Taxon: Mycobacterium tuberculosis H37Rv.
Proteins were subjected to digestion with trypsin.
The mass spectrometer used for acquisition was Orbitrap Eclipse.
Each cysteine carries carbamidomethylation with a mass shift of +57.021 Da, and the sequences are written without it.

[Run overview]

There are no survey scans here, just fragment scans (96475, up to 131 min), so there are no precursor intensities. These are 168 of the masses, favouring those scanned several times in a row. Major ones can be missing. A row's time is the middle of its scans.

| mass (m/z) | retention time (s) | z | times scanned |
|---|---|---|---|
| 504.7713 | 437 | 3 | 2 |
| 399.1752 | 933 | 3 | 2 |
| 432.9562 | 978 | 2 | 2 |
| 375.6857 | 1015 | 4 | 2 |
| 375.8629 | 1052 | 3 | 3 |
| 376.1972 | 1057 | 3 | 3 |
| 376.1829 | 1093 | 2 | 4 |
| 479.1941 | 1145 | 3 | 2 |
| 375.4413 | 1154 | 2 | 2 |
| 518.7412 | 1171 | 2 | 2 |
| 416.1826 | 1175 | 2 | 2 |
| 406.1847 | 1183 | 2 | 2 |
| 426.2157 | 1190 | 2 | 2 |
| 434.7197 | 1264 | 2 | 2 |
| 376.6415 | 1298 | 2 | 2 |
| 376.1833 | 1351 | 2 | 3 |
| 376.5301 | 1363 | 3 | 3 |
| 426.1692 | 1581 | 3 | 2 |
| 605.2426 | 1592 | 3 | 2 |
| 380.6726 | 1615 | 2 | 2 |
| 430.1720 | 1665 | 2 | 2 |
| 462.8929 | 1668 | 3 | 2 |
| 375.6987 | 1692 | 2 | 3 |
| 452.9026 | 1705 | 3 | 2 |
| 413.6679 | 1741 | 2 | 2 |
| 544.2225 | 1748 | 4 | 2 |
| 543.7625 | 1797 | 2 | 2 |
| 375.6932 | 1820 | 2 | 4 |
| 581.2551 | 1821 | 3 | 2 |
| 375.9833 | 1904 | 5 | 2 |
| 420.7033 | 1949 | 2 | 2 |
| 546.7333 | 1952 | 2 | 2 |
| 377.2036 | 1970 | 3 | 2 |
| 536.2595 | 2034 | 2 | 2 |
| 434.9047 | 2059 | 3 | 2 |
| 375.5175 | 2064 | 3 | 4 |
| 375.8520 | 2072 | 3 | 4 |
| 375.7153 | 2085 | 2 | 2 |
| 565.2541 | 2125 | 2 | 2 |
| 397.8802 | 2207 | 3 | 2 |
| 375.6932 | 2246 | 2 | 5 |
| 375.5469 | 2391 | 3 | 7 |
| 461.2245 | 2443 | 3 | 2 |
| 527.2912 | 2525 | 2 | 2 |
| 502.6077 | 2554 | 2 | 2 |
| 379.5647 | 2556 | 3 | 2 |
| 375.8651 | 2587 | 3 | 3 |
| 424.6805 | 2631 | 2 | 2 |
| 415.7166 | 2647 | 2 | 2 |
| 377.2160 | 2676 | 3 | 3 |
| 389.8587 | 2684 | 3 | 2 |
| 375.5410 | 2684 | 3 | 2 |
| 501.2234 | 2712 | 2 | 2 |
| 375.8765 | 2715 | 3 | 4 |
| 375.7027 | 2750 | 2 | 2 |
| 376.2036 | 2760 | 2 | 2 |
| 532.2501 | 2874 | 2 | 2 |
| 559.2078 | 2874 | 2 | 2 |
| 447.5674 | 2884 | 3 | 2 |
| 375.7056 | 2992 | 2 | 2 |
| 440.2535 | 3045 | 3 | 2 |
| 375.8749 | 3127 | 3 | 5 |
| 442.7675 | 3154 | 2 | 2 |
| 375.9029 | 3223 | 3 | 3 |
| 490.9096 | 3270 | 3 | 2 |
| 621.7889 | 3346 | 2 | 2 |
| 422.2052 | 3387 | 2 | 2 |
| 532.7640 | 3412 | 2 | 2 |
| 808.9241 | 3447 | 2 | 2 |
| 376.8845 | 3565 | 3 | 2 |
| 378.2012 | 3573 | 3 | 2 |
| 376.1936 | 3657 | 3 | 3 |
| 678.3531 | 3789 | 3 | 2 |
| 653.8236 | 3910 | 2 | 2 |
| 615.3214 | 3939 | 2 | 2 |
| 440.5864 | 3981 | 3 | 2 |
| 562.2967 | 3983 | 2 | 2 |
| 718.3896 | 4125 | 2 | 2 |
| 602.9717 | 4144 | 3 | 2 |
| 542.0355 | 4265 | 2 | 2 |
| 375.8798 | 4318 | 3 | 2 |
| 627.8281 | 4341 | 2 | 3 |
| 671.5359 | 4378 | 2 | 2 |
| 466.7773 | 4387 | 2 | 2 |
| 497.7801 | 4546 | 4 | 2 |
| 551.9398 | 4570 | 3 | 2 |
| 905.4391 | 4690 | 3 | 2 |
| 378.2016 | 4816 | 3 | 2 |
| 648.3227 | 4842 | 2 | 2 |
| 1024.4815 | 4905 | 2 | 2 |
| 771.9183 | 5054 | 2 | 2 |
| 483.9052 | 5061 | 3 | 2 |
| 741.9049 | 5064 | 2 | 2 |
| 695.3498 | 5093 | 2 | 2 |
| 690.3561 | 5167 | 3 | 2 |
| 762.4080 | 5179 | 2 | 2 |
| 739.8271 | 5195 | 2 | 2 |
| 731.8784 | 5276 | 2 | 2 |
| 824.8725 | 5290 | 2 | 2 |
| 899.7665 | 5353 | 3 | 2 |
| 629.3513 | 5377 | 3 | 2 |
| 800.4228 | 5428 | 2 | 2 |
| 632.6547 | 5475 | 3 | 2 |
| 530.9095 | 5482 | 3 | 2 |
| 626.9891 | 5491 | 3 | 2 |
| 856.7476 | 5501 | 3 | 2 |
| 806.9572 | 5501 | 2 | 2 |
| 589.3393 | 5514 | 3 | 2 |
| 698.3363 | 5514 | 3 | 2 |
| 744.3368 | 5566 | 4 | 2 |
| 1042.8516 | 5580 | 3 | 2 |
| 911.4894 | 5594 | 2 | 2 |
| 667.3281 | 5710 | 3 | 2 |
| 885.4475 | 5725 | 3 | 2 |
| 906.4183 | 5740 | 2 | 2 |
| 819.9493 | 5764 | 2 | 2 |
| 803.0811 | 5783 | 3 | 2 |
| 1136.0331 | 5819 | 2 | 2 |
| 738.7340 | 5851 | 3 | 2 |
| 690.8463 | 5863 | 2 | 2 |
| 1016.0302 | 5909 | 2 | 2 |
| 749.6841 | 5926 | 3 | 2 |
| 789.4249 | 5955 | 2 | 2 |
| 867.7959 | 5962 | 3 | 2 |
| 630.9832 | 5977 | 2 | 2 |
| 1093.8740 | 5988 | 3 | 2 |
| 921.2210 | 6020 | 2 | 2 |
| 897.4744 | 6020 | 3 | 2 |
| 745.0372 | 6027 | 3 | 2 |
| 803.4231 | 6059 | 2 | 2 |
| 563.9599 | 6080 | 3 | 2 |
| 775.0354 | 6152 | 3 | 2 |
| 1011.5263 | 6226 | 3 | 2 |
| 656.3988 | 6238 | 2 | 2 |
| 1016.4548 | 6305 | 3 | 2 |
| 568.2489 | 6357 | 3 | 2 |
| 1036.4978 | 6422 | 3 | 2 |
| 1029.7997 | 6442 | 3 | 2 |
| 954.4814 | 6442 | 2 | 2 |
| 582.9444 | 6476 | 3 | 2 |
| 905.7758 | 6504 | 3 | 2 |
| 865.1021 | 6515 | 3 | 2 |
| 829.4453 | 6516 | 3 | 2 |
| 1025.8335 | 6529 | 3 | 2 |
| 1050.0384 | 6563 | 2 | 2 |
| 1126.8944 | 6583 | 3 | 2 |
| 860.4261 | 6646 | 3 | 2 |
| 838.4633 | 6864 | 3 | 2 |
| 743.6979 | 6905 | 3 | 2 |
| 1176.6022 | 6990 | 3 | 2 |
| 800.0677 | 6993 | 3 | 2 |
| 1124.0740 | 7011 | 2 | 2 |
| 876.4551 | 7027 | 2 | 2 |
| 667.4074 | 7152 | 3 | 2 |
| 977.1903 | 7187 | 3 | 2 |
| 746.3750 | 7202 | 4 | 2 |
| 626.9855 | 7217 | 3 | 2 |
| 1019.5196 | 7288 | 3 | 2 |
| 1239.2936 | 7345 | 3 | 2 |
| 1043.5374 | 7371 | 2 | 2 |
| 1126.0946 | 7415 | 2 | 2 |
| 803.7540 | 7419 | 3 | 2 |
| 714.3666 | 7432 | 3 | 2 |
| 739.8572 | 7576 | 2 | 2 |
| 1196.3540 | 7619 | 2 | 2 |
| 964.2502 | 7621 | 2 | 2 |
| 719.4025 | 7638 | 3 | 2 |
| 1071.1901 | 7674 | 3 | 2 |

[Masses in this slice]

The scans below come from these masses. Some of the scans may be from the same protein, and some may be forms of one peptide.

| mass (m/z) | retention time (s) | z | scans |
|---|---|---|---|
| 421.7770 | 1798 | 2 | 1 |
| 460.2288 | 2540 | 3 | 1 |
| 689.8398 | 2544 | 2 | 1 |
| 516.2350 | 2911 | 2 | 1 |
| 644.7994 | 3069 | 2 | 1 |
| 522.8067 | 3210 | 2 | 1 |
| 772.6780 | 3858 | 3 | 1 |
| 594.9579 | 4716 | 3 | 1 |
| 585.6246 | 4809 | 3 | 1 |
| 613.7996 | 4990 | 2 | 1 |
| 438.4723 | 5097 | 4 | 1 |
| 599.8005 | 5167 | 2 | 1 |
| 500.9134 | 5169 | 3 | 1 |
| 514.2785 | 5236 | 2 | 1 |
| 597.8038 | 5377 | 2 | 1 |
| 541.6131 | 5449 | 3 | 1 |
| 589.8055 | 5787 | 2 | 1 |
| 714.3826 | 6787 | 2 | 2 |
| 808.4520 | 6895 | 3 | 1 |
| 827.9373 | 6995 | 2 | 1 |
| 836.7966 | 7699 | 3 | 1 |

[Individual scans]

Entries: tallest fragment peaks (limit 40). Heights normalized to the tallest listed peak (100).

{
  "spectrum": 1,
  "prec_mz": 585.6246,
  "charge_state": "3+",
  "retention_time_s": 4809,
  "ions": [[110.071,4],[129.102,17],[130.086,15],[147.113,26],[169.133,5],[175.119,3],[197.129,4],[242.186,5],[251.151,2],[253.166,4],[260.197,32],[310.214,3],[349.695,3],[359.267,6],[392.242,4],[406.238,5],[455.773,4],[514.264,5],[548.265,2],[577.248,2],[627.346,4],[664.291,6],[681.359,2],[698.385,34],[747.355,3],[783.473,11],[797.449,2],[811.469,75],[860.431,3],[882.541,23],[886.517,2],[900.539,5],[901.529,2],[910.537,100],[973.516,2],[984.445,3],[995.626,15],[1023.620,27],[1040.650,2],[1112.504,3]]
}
First choice: no reliable match

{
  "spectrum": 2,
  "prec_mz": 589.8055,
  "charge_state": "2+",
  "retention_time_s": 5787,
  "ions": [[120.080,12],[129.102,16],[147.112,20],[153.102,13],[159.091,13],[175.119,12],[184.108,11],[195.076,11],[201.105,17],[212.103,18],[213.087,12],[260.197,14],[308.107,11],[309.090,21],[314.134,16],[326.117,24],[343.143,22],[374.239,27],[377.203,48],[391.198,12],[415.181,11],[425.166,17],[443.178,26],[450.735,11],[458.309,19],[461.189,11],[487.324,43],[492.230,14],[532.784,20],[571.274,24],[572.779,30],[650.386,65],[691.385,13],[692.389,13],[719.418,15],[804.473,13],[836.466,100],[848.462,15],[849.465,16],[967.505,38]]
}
First choice: NPMWYLNLK, probability 0.99
Ion assignments: 836.466 y6, 650.386 y5, 487.324 y4, 967.505 y7, 374.239 y3, 326.117 b3-NH3, 343.143 b3, 147.112 y1, 532.784 y8(2+), 212.103 b2, 129.102 y1-H2O, 260.197 y2, 159.091 imm(W), 391.198 internal YLN, 195.076 b2-NH3, 415.181 internal PMW, 184.108 a2
Likely co-fragmented peptide: IAVVHNGIIENFAVLR [z=3] - 175.119 y1, 458.309 y4, 691.385 b7, 719.418 y6, 804.473 b8, 848.462 y7

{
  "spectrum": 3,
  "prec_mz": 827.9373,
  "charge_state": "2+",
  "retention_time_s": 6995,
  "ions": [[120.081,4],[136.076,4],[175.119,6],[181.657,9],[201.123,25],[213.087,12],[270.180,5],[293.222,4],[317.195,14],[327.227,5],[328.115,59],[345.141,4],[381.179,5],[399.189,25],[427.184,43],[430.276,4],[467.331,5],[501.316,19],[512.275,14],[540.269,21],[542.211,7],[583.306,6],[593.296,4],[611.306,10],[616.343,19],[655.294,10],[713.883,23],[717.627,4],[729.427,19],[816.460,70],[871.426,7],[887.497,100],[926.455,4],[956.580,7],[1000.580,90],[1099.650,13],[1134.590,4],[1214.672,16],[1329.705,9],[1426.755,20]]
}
First choice: DIPDDVLASLDAIAAR, probability 0.99
Ion assignments: 887.497 y9, 1000.580 y10, 816.460 y8, 328.115 internal PDD, 427.184 internal PDDV, 201.123 a2, 713.883 y14(2+), 540.269 internal PDDVL, 1426.755 y14, 729.427 y7, 616.343 y6, 501.316 y5, 1214.672 y12, 317.195 y3, 1099.650 y11, 213.087 internal PD, 655.294 b6, 611.306 internal PDDVLA, 1329.705 y13, 175.119 y1, 430.276 y4, 926.455 b9

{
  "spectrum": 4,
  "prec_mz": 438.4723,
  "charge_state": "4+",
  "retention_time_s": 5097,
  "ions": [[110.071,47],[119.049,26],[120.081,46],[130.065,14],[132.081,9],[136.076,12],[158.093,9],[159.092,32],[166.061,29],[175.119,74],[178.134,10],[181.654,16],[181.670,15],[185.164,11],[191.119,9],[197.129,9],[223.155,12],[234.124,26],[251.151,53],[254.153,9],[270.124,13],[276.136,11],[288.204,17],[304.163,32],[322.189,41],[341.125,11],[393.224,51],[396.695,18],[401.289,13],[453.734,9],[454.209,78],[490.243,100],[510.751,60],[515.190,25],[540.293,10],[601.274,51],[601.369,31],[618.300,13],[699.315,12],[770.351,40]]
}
First choice: IHAAIHFDDLQWER, probability 0.99
Ion assignments: 490.243 y3, 175.119 y1, 510.751 b9(2+), 251.151 b2, 393.224 b4, 601.274 y4-NH3, 110.071 imm(H), 120.081 imm(F), 322.189 b3, 159.092 imm(W), 304.163 y2, 515.190 internal HFDD, 618.300 y4, 223.155 a2, 158.093 y1-NH3

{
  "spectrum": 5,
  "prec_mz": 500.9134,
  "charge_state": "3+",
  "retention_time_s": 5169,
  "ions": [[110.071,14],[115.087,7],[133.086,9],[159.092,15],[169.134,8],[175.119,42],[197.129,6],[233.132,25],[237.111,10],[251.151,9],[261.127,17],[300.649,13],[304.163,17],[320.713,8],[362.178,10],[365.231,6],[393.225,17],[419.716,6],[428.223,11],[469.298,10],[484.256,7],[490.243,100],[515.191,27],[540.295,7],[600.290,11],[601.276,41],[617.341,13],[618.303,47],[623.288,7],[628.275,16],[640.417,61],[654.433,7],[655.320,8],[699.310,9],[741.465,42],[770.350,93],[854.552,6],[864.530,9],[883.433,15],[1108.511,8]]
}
Relative to scan 4, this peptide measures about 250.14 Da lighter. Shared peaks include scan 4's y1, y2, y3 and y4.
First choice: AAIHFDDLQWER, probability 0.99
Ion assignments: 490.243 y3, 770.350 b7, 618.303 y4, 175.119 y1, 601.276 y4-NH3, 515.191 internal HFDD, 304.163 y2, 393.225 b4, 883.433 b8, 159.092 imm(W), 110.071 imm(H), 300.649 y4-H2O(2+), 600.290 y4-H2O, 237.111 y3-NH3(2+), 251.151 internal IH, 1108.511 y8, 655.320 b6, 623.288 y9(2+), 115.087 a2, 540.295 b5, 365.231 a4
Likely co-fragmented peptide: M[Oxidation]ITPAALLR [z=2] - 261.127 b2, 362.178 b3, 640.417 y6, 741.465 y7, 854.552 y8

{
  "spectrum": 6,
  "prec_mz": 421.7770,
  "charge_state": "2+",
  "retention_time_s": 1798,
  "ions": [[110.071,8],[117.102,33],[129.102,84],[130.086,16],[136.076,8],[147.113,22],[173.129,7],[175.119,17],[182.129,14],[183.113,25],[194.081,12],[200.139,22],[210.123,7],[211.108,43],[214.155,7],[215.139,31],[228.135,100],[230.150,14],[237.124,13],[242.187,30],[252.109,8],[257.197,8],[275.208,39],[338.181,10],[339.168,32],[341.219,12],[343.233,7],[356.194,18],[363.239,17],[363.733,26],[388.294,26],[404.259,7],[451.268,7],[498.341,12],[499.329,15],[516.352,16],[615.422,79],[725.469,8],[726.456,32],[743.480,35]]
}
First choice: VQVQIKK, probability 0.99
Ion assignments: 228.135 b2, 129.102 y1-H2O, 615.422 y5, 211.108 b2-NH3, 275.208 y2, 743.480 y6, 726.456 y6-NH3, 242.187 internal IK, 363.733 y6-NH3(2+), 388.294 y3, 147.113 y1, 200.139 a2, 356.194 internal QVQ, 516.352 y4, 130.086 y1-NH3, 499.329 y4-NH3, 341.219 internal VQI, 498.341 y4-H2O, 257.197 y2-H2O, 210.123 b2-H2O

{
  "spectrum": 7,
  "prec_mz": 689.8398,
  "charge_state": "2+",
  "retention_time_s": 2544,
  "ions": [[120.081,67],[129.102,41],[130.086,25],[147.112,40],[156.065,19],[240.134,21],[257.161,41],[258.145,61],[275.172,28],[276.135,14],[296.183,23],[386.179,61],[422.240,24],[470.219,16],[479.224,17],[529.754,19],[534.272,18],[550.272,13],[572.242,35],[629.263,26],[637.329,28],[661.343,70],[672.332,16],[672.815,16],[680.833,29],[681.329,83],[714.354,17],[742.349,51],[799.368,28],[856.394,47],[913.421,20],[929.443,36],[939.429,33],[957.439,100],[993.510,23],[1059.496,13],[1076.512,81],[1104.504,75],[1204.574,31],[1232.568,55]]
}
First choice: RNDGEGLGGTFQK, probability 0.99
Ion assignments: 957.439 b10, 681.329 precursor-NH3(2+), 1076.512 a11, 1104.504 b11, 120.081 imm(F), 258.145 y2-NH3, 386.179 b3, 1232.568 b12, 742.349 b7, 856.394 b9, 129.102 y1-H2O, 257.161 y2-H2O, 147.112 y1, 929.443 a10, 572.242 b5, 939.429 b10-H2O, 1204.574 a12, 680.833 precursor-H2O(2+), 275.172 y2, 637.329 y6, 799.368 b8, 629.263 b6, 130.086 y1-NH3, 422.240 y3, 993.510 y10, 714.354 a7, 479.224 b10(2+), 470.219 b10-H2O(2+), 276.135 internal FQ

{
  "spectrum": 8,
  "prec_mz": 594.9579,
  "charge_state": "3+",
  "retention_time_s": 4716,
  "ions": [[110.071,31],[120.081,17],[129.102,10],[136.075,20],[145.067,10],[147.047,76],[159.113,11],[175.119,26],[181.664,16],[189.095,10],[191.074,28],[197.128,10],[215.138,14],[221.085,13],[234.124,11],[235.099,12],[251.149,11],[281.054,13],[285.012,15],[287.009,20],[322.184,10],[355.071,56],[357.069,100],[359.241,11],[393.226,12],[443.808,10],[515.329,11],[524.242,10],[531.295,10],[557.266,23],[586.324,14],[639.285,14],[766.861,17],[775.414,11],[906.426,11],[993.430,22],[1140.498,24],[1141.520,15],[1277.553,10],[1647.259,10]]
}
Against scan 4, the neutral mass is about 31.99 Da heavier. Recurring here: that scan's b2, b3, b4 and y1.
First choice: IHAAIHFDDLQW[Dioxidation]ER, probability 0.80
Ion assignments: 110.071 imm(H), 175.119 y1, 1140.498 y8, 557.266 y13(3+), 993.430 y7, 766.861 y12(2+), 120.081 imm(F), 639.285 y9(2+), 393.226 b4, 251.149 b2, 322.184 b3, 1277.553 y9

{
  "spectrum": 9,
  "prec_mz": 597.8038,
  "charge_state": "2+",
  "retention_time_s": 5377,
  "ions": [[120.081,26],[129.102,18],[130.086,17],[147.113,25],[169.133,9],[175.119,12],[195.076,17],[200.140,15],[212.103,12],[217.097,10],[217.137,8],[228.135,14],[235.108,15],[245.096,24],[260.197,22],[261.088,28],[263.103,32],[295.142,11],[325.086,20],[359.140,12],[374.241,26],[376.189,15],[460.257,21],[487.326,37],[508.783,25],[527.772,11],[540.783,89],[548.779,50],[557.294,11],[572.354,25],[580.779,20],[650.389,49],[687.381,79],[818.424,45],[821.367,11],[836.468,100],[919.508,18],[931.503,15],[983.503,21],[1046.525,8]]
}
Against scan 2, this peptide measures about 16.00 Da heavier. Shared peaks include scan 2's b2, y1, y2, y3, y4, y5 and y6. Moved by the same mass, divided by the ion's charge: scan 2's b3 to 359.140, y7 to 983.503, y8(2+) to 540.783.
First choice: NPM[Oxidation]WYLNLK, probability 0.99
Ion assignments: 836.468 y6, 540.783 y8(2+), 650.389 y5, 487.326 y4, 374.241 y3, 147.113 y1, 508.783 y8-CH4SO(2+), 245.096 internal PM[Oxidation], 260.197 y2, 983.503 y7, 919.508 y7-CH4SO, 129.102 y1-H2O, 130.086 y1-NH3, 195.076 b2-NH3, 200.140 internal LN-CO, 228.135 internal LN, 212.103 b2, 359.140 b3, 295.142 b3-CH4SO, 821.367 b6

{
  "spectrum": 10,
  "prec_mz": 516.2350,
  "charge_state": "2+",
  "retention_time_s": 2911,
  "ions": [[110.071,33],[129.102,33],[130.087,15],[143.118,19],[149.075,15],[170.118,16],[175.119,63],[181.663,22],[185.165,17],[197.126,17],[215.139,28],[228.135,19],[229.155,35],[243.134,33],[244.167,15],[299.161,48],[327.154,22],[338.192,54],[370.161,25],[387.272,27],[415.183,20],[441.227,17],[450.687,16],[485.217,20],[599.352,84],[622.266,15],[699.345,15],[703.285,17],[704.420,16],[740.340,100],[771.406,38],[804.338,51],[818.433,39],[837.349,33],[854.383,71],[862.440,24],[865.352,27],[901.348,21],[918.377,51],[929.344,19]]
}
First choice: INTW[Dioxidation]M[Oxidation]YR, probability 0.90
Ion assignments: 740.340 y5-CH4SO, 854.383 y6-CH4SO, 175.119 y1, 918.377 y6, 804.338 y5, 901.348 y6-NH3, 485.217 y3, 228.135 b2, 703.285 y4, 450.687 y6-H2O(2+)

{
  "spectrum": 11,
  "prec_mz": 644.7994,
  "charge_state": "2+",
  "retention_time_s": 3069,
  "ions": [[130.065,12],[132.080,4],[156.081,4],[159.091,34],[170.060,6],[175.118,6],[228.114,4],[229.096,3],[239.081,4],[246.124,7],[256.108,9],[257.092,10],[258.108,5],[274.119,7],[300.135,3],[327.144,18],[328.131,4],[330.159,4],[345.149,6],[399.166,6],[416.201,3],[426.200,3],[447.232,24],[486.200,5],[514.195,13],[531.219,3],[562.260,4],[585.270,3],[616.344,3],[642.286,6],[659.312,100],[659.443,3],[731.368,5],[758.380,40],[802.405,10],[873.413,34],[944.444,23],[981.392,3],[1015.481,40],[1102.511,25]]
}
First choice: WSAADVPDQSGR, probability 0.99
Ion assignments: 659.312 y6, 1015.481 y10, 758.380 y7, 873.413 y8, 159.091 imm(W), 1102.511 y11, 447.232 y4, 944.444 y9, 327.144 b3-H2O, 256.108 b2-H2O, 246.124 a2, 274.119 b2, 642.286 y6-NH3, 175.118 y1, 258.108 internal AAD, 562.260 y5, 330.159 y6(2+), 531.219 b5

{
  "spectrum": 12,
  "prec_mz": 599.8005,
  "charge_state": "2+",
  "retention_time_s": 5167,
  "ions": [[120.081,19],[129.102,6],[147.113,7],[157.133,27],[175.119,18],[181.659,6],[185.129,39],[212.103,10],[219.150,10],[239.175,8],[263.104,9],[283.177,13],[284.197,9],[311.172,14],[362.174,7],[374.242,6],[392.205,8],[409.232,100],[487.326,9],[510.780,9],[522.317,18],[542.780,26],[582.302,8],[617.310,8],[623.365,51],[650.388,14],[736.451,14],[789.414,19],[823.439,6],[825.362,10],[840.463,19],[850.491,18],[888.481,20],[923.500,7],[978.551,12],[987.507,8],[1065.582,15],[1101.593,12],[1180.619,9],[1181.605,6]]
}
Against scan 9, the neutral mass is about 3.99 Da heavier. The peaks in common include scan 9's b2, y1, y3, y4 and y5. Moved by the same mass, divided by the ion's charge: that scan's b6 to 825.362, y6 to 840.463, y7 to 987.507, y8(2+) to 542.780.
First choice: NPM[Oxidation]W[Trp->Kynurenin]YLNLK, probability 0.90
Ion assignments: 542.780 y8(2+), 840.463 y6, 650.388 y5, 212.103 b2, 825.362 b6, 510.780 y8-CH4SO(2+), 487.326 y4, 987.507 y7, 923.500 y7-CH4SO, 147.113 y1, 129.102 y1-H2O, 374.242 y3, 823.439 y6-NH3

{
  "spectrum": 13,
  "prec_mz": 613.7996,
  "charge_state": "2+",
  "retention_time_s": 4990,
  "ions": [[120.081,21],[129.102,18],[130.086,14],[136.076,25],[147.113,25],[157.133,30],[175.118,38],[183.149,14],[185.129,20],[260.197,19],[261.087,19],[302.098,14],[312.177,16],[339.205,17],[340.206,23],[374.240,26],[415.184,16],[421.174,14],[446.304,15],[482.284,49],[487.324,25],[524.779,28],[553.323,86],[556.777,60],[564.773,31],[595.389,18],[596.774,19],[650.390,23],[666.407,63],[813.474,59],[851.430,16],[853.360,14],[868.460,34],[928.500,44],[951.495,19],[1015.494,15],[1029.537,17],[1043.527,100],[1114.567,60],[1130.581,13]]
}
Compared with scan 9, this peptide measures about 31.99 Da heavier. Shared peaks include scan 9's y1, y2, y3, y4 and y5. Shifted by that mass, divided by the ion's charge: that scan's b6 to 853.360, y6 to 868.460, y7 to 1015.494, y8(2+) to 556.777.
First choice: NPM[Oxidation]W[Dioxidation]YLNLK, probability 0.90
Ion assignments: 556.777 y8(2+), 868.460 y6, 524.779 y8-CH4SO(2+), 374.240 y3, 147.113 y1, 136.076 imm(Y), 487.324 y4, 650.390 y5, 260.197 y2, 951.495 y7-CH4SO, 129.102 y1-H2O, 851.430 y6-NH3, 1015.494 y7, 853.360 b6, 130.086 y1-NH3

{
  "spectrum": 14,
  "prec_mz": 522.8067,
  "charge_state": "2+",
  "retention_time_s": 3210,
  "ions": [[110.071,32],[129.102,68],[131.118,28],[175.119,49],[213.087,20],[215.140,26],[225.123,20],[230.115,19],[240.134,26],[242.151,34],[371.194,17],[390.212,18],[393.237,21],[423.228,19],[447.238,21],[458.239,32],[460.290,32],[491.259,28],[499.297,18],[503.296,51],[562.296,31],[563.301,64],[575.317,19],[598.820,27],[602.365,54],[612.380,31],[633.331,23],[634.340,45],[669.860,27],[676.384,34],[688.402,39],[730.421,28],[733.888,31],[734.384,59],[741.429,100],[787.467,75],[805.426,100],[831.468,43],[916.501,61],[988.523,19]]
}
First choice: KEVLDLTAR, probability 0.99
Ion assignments: 787.467 y7, 916.501 y8, 175.119 y1, 688.402 y6, 460.290 y4, 240.134 b2-H2O, 575.317 y5
Likely co-fragmented peptide: LTTQVSLAGR [z=2] - 215.140 b2, 503.296 y5, 602.365 y6, 730.421 y7, 831.468 y8

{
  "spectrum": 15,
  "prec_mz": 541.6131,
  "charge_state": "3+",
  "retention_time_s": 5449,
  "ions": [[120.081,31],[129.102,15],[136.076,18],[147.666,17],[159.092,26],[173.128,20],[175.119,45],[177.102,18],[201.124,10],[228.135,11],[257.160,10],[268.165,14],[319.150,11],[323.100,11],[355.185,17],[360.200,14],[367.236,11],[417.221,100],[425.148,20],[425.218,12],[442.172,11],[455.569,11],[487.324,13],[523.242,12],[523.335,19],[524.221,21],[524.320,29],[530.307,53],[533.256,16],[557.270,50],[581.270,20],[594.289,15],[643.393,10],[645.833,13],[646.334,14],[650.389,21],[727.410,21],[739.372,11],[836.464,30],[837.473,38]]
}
First choice: GGAEKNPMWYLNLK picked at isotope +2, probability 0.80
Ion assignments: 557.270 b6, 837.473 y6 isotope, 836.464 y6, 159.092 imm(W), 650.389 y5, 136.076 imm(Y), 129.102 y1-H2O, 487.324 y4, 425.218 b5-H2O, 319.150 b7-NH3(2+)

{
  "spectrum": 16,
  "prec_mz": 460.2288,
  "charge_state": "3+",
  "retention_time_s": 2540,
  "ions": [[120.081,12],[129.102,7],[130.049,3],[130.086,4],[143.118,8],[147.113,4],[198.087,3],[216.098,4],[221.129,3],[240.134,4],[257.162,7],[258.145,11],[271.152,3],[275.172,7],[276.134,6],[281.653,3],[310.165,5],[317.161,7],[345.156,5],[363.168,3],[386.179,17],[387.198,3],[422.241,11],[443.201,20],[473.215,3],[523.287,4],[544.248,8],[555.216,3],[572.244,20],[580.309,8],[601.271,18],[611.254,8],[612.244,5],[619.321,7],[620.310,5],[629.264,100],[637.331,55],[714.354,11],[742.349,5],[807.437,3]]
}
Same neutral mass as scan 7, at another charge and at about the same time. Recurring here: scan 7's b3, b5, b6, b7, y1, y2, y3 and y6.
First choice: RNDGEGLGGTFQK, probability 0.99
Ion assignments: 629.264 b6, 637.331 y6, 572.244 b5, 443.201 b4, 601.271 a6, 386.179 b3, 120.081 imm(F), 258.145 y2-NH3, 422.241 y3, 714.354 a7, 544.248 b11-NH3(2+), 580.309 y5, 611.254 b6-H2O, 129.102 y1-H2O, 275.172 y2, 257.162 y2-H2O, 619.321 y6-H2O, 276.134 internal FQ, 742.349 b7, 620.310 y6-NH3, 310.165 y6-H2O(2+), 612.244 b6-NH3, 523.287 y4, 216.098 internal GGT, 147.113 y1, 130.086 y1-NH3, 281.653 y5-H2O(2+), 271.152 b2, 807.437 y8, 363.168 b7-NH3(2+), 198.087 internal GGT-H2O, 555.216 b5-NH3

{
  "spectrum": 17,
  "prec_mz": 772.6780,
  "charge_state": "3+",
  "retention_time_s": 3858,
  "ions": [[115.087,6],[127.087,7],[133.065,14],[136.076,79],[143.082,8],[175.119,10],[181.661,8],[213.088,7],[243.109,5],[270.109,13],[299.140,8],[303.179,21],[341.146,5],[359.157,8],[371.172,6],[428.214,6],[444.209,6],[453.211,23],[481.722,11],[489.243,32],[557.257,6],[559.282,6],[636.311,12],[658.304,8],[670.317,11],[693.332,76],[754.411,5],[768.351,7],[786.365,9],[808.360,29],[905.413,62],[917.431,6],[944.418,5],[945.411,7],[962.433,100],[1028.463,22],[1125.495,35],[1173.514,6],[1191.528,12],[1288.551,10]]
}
First choice: AATDPTTQGGQYYGPDGFGEQR, probability 0.99
Ion assignments: 962.433 y9, 136.076 imm(Y), 693.332 y6, 905.413 y8, 1125.495 y10, 489.243 y4, 808.360 y7, 453.211 y8(2+), 1028.463 b11, 303.179 y2, 270.109 internal GPD, 1191.528 b12, 636.311 y5, 481.722 y9(2+), 1288.551 y11, 175.119 y1, 786.365 b8, 143.082 b2, 658.304 b7, 359.157 b4, 768.351 b8-H2O, 945.411 y9-NH3, 213.088 internal DP, 557.257 b6, 115.087 a2, 1173.514 b12-H2O, 428.214 internal PTTQ, 444.209 y8-H2O(2+), 341.146 b4-H2O, 944.418 y9-H2O, 243.109 internal QGG

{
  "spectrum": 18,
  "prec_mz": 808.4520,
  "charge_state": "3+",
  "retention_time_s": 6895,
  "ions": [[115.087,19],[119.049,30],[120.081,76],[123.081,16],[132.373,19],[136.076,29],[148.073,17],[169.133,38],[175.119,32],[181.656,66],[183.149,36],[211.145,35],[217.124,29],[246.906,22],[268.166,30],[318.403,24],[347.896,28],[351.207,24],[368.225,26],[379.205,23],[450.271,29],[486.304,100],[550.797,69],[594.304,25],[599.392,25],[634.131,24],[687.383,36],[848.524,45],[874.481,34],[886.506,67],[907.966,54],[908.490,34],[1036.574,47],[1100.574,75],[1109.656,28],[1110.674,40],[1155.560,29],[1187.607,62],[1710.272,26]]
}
First choice: PVATVLGPLLFQSPEM[Oxidation]GALPTLR, probability 0.90
Ion assignments: 486.304 y4, 120.081 imm(F), 1100.574 y10, 550.797 y10(2+), 1187.607 y11, 1036.574 y10-CH4SO, 848.524 b9, 169.133 a2, 183.149 internal PL-CO, 211.145 internal PL, 874.481 y8, 175.119 y1, 268.166 b3, 450.271 b5-H2O, 599.392 y5, 594.304 y11(2+), 351.207 b4-H2O

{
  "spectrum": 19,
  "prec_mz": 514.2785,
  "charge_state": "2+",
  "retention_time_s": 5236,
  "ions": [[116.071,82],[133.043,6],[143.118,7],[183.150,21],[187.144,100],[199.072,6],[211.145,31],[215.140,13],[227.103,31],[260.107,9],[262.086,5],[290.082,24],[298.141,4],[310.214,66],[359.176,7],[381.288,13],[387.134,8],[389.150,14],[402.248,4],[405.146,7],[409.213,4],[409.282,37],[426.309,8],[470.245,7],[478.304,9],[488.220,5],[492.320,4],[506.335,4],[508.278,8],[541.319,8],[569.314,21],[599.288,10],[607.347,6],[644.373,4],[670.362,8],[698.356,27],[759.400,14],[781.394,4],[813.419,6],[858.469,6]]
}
First choice: TIPIVVCEP, probability 0.90
Ion assignments: 187.144 a2, 116.071 y1, 310.214 internal PIV, 409.282 internal PIVV, 227.103 y2-H2O, 211.145 internal IP, 698.356 y6-H2O, 290.082 internal CE, 183.150 internal IP-CO, 569.314 internal PIVVC, 389.150 internal VCE, 215.140 b2, 260.107 internal VC, 387.134 y3-H2O, 405.146 y3, 359.176 internal VVC, 813.419 y7, 133.043 imm(C(cam)), 262.086 internal CE-CO, 488.220 internal VVCE, 506.335 b5-H2O
Likely co-fragmented peptide: GLVDELGGLR [z=2] - 402.248 y4, 644.373 y6, 759.400 y7, 858.469 y8

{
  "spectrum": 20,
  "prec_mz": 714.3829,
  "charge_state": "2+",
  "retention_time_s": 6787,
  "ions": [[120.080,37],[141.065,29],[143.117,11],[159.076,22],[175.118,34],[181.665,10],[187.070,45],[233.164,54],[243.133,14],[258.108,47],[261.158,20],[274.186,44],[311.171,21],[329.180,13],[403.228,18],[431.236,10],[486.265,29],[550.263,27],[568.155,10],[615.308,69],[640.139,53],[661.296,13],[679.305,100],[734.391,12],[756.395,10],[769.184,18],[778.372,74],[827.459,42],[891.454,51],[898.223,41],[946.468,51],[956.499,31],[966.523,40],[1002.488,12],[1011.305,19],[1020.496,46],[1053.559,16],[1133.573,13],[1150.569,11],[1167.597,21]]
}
First choice: FLNSPLSDFFIK, probability 0.90
Ion assignments: 233.164 a2, 966.523 y8, 120.080 imm(F), 1167.597 y10, 261.158 b2, 1053.559 y9, 756.395 y6

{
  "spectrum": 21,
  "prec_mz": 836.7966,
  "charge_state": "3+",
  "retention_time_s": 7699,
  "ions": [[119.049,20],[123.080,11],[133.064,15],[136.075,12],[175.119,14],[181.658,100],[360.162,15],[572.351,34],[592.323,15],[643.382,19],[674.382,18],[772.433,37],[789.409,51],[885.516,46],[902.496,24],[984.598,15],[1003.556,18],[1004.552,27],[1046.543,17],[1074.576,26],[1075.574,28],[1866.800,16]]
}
First choice: unassigned
Seems to contain ions of: VLHQNPAVADPMGAAFDYAAEVATIDVDALTR [z=4] - 175.119 y1, 592.323 b5, 674.382 y6, 789.409 y7, 902.496 y8, 1074.576 y10

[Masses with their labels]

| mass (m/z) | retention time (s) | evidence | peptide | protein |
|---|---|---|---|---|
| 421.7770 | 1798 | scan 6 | VQVQIKK | ddn |
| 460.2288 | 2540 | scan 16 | RNDGEGLGGTFQK | ddn |
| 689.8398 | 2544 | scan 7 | RNDGEGLGGTFQK | ddn |
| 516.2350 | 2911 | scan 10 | INTW[Dioxidation]M[Oxidation]YR | ddn |
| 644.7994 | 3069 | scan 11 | WSAADVPDQSGR | Probable dehydrogenase/reductase (O53726) |
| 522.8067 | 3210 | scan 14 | KEVLDLTAR | ddn |
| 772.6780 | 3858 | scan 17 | AATDPTTQGGQYYGPDGFGEQR | Probable dehydrogenase/reductase (O53726) |
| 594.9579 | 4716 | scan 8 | IHAAIHFDDLQW[Dioxidation]ER (uncertain) | Probable dehydrogenase/reductase (O53726), if the peptide is right |
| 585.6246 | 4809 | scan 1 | unlabelled | - |
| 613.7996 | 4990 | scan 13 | NPM[Oxidation]W[Dioxidation]YLNLK | ddn |
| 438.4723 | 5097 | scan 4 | IHAAIHFDDLQWER | Probable dehydrogenase/reductase (O53726) |
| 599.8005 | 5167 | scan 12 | NPM[Oxidation]W[Trp->Kynurenin]YLNLK | ddn |
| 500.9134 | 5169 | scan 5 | AAIHFDDLQWER | Probable dehydrogenase/reductase (O53726) |
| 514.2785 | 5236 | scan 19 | TIPIVVCEP | ddn |
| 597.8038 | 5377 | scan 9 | NPM[Oxidation]WYLNLK | ddn |
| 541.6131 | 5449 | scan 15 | GGAEKNPMWYLNLK picked at isotope +2 (uncertain) | ddn, if the peptide is right |
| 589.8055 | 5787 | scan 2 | NPMWYLNLK | ddn |
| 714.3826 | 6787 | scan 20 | FLNSPLSDFFIK | ddn |
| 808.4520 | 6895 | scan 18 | PVATVLGPLLFQSPEM[Oxidation]GALPTLR | Probable dehydrogenase/reductase (O53726) |
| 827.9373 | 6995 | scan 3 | DIPDDVLASLDAIAAR | vapB2 |
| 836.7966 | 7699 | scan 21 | unlabelled | - |

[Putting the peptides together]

- Scans 2, 6, 7, 9, 10, 12, 13, 14, 16, 19 and 20: 7 peptides of Deazaflavin-dependent nitroreductase (ddn, P9WP15). These scans cover residues 8-19, 24-43, 85-93, 98-112 and 143-151 of its 151 residues. Scan 15 may belong here too.
- Scans 4, 5, 11, 17 and 18: 5 peptides of Probable dehydrogenase/reductase (Rv0439c, O53726). These scans cover residues 11-22, 162-175 and 232-276 of its 311 residues. Scan 8 may belong here too.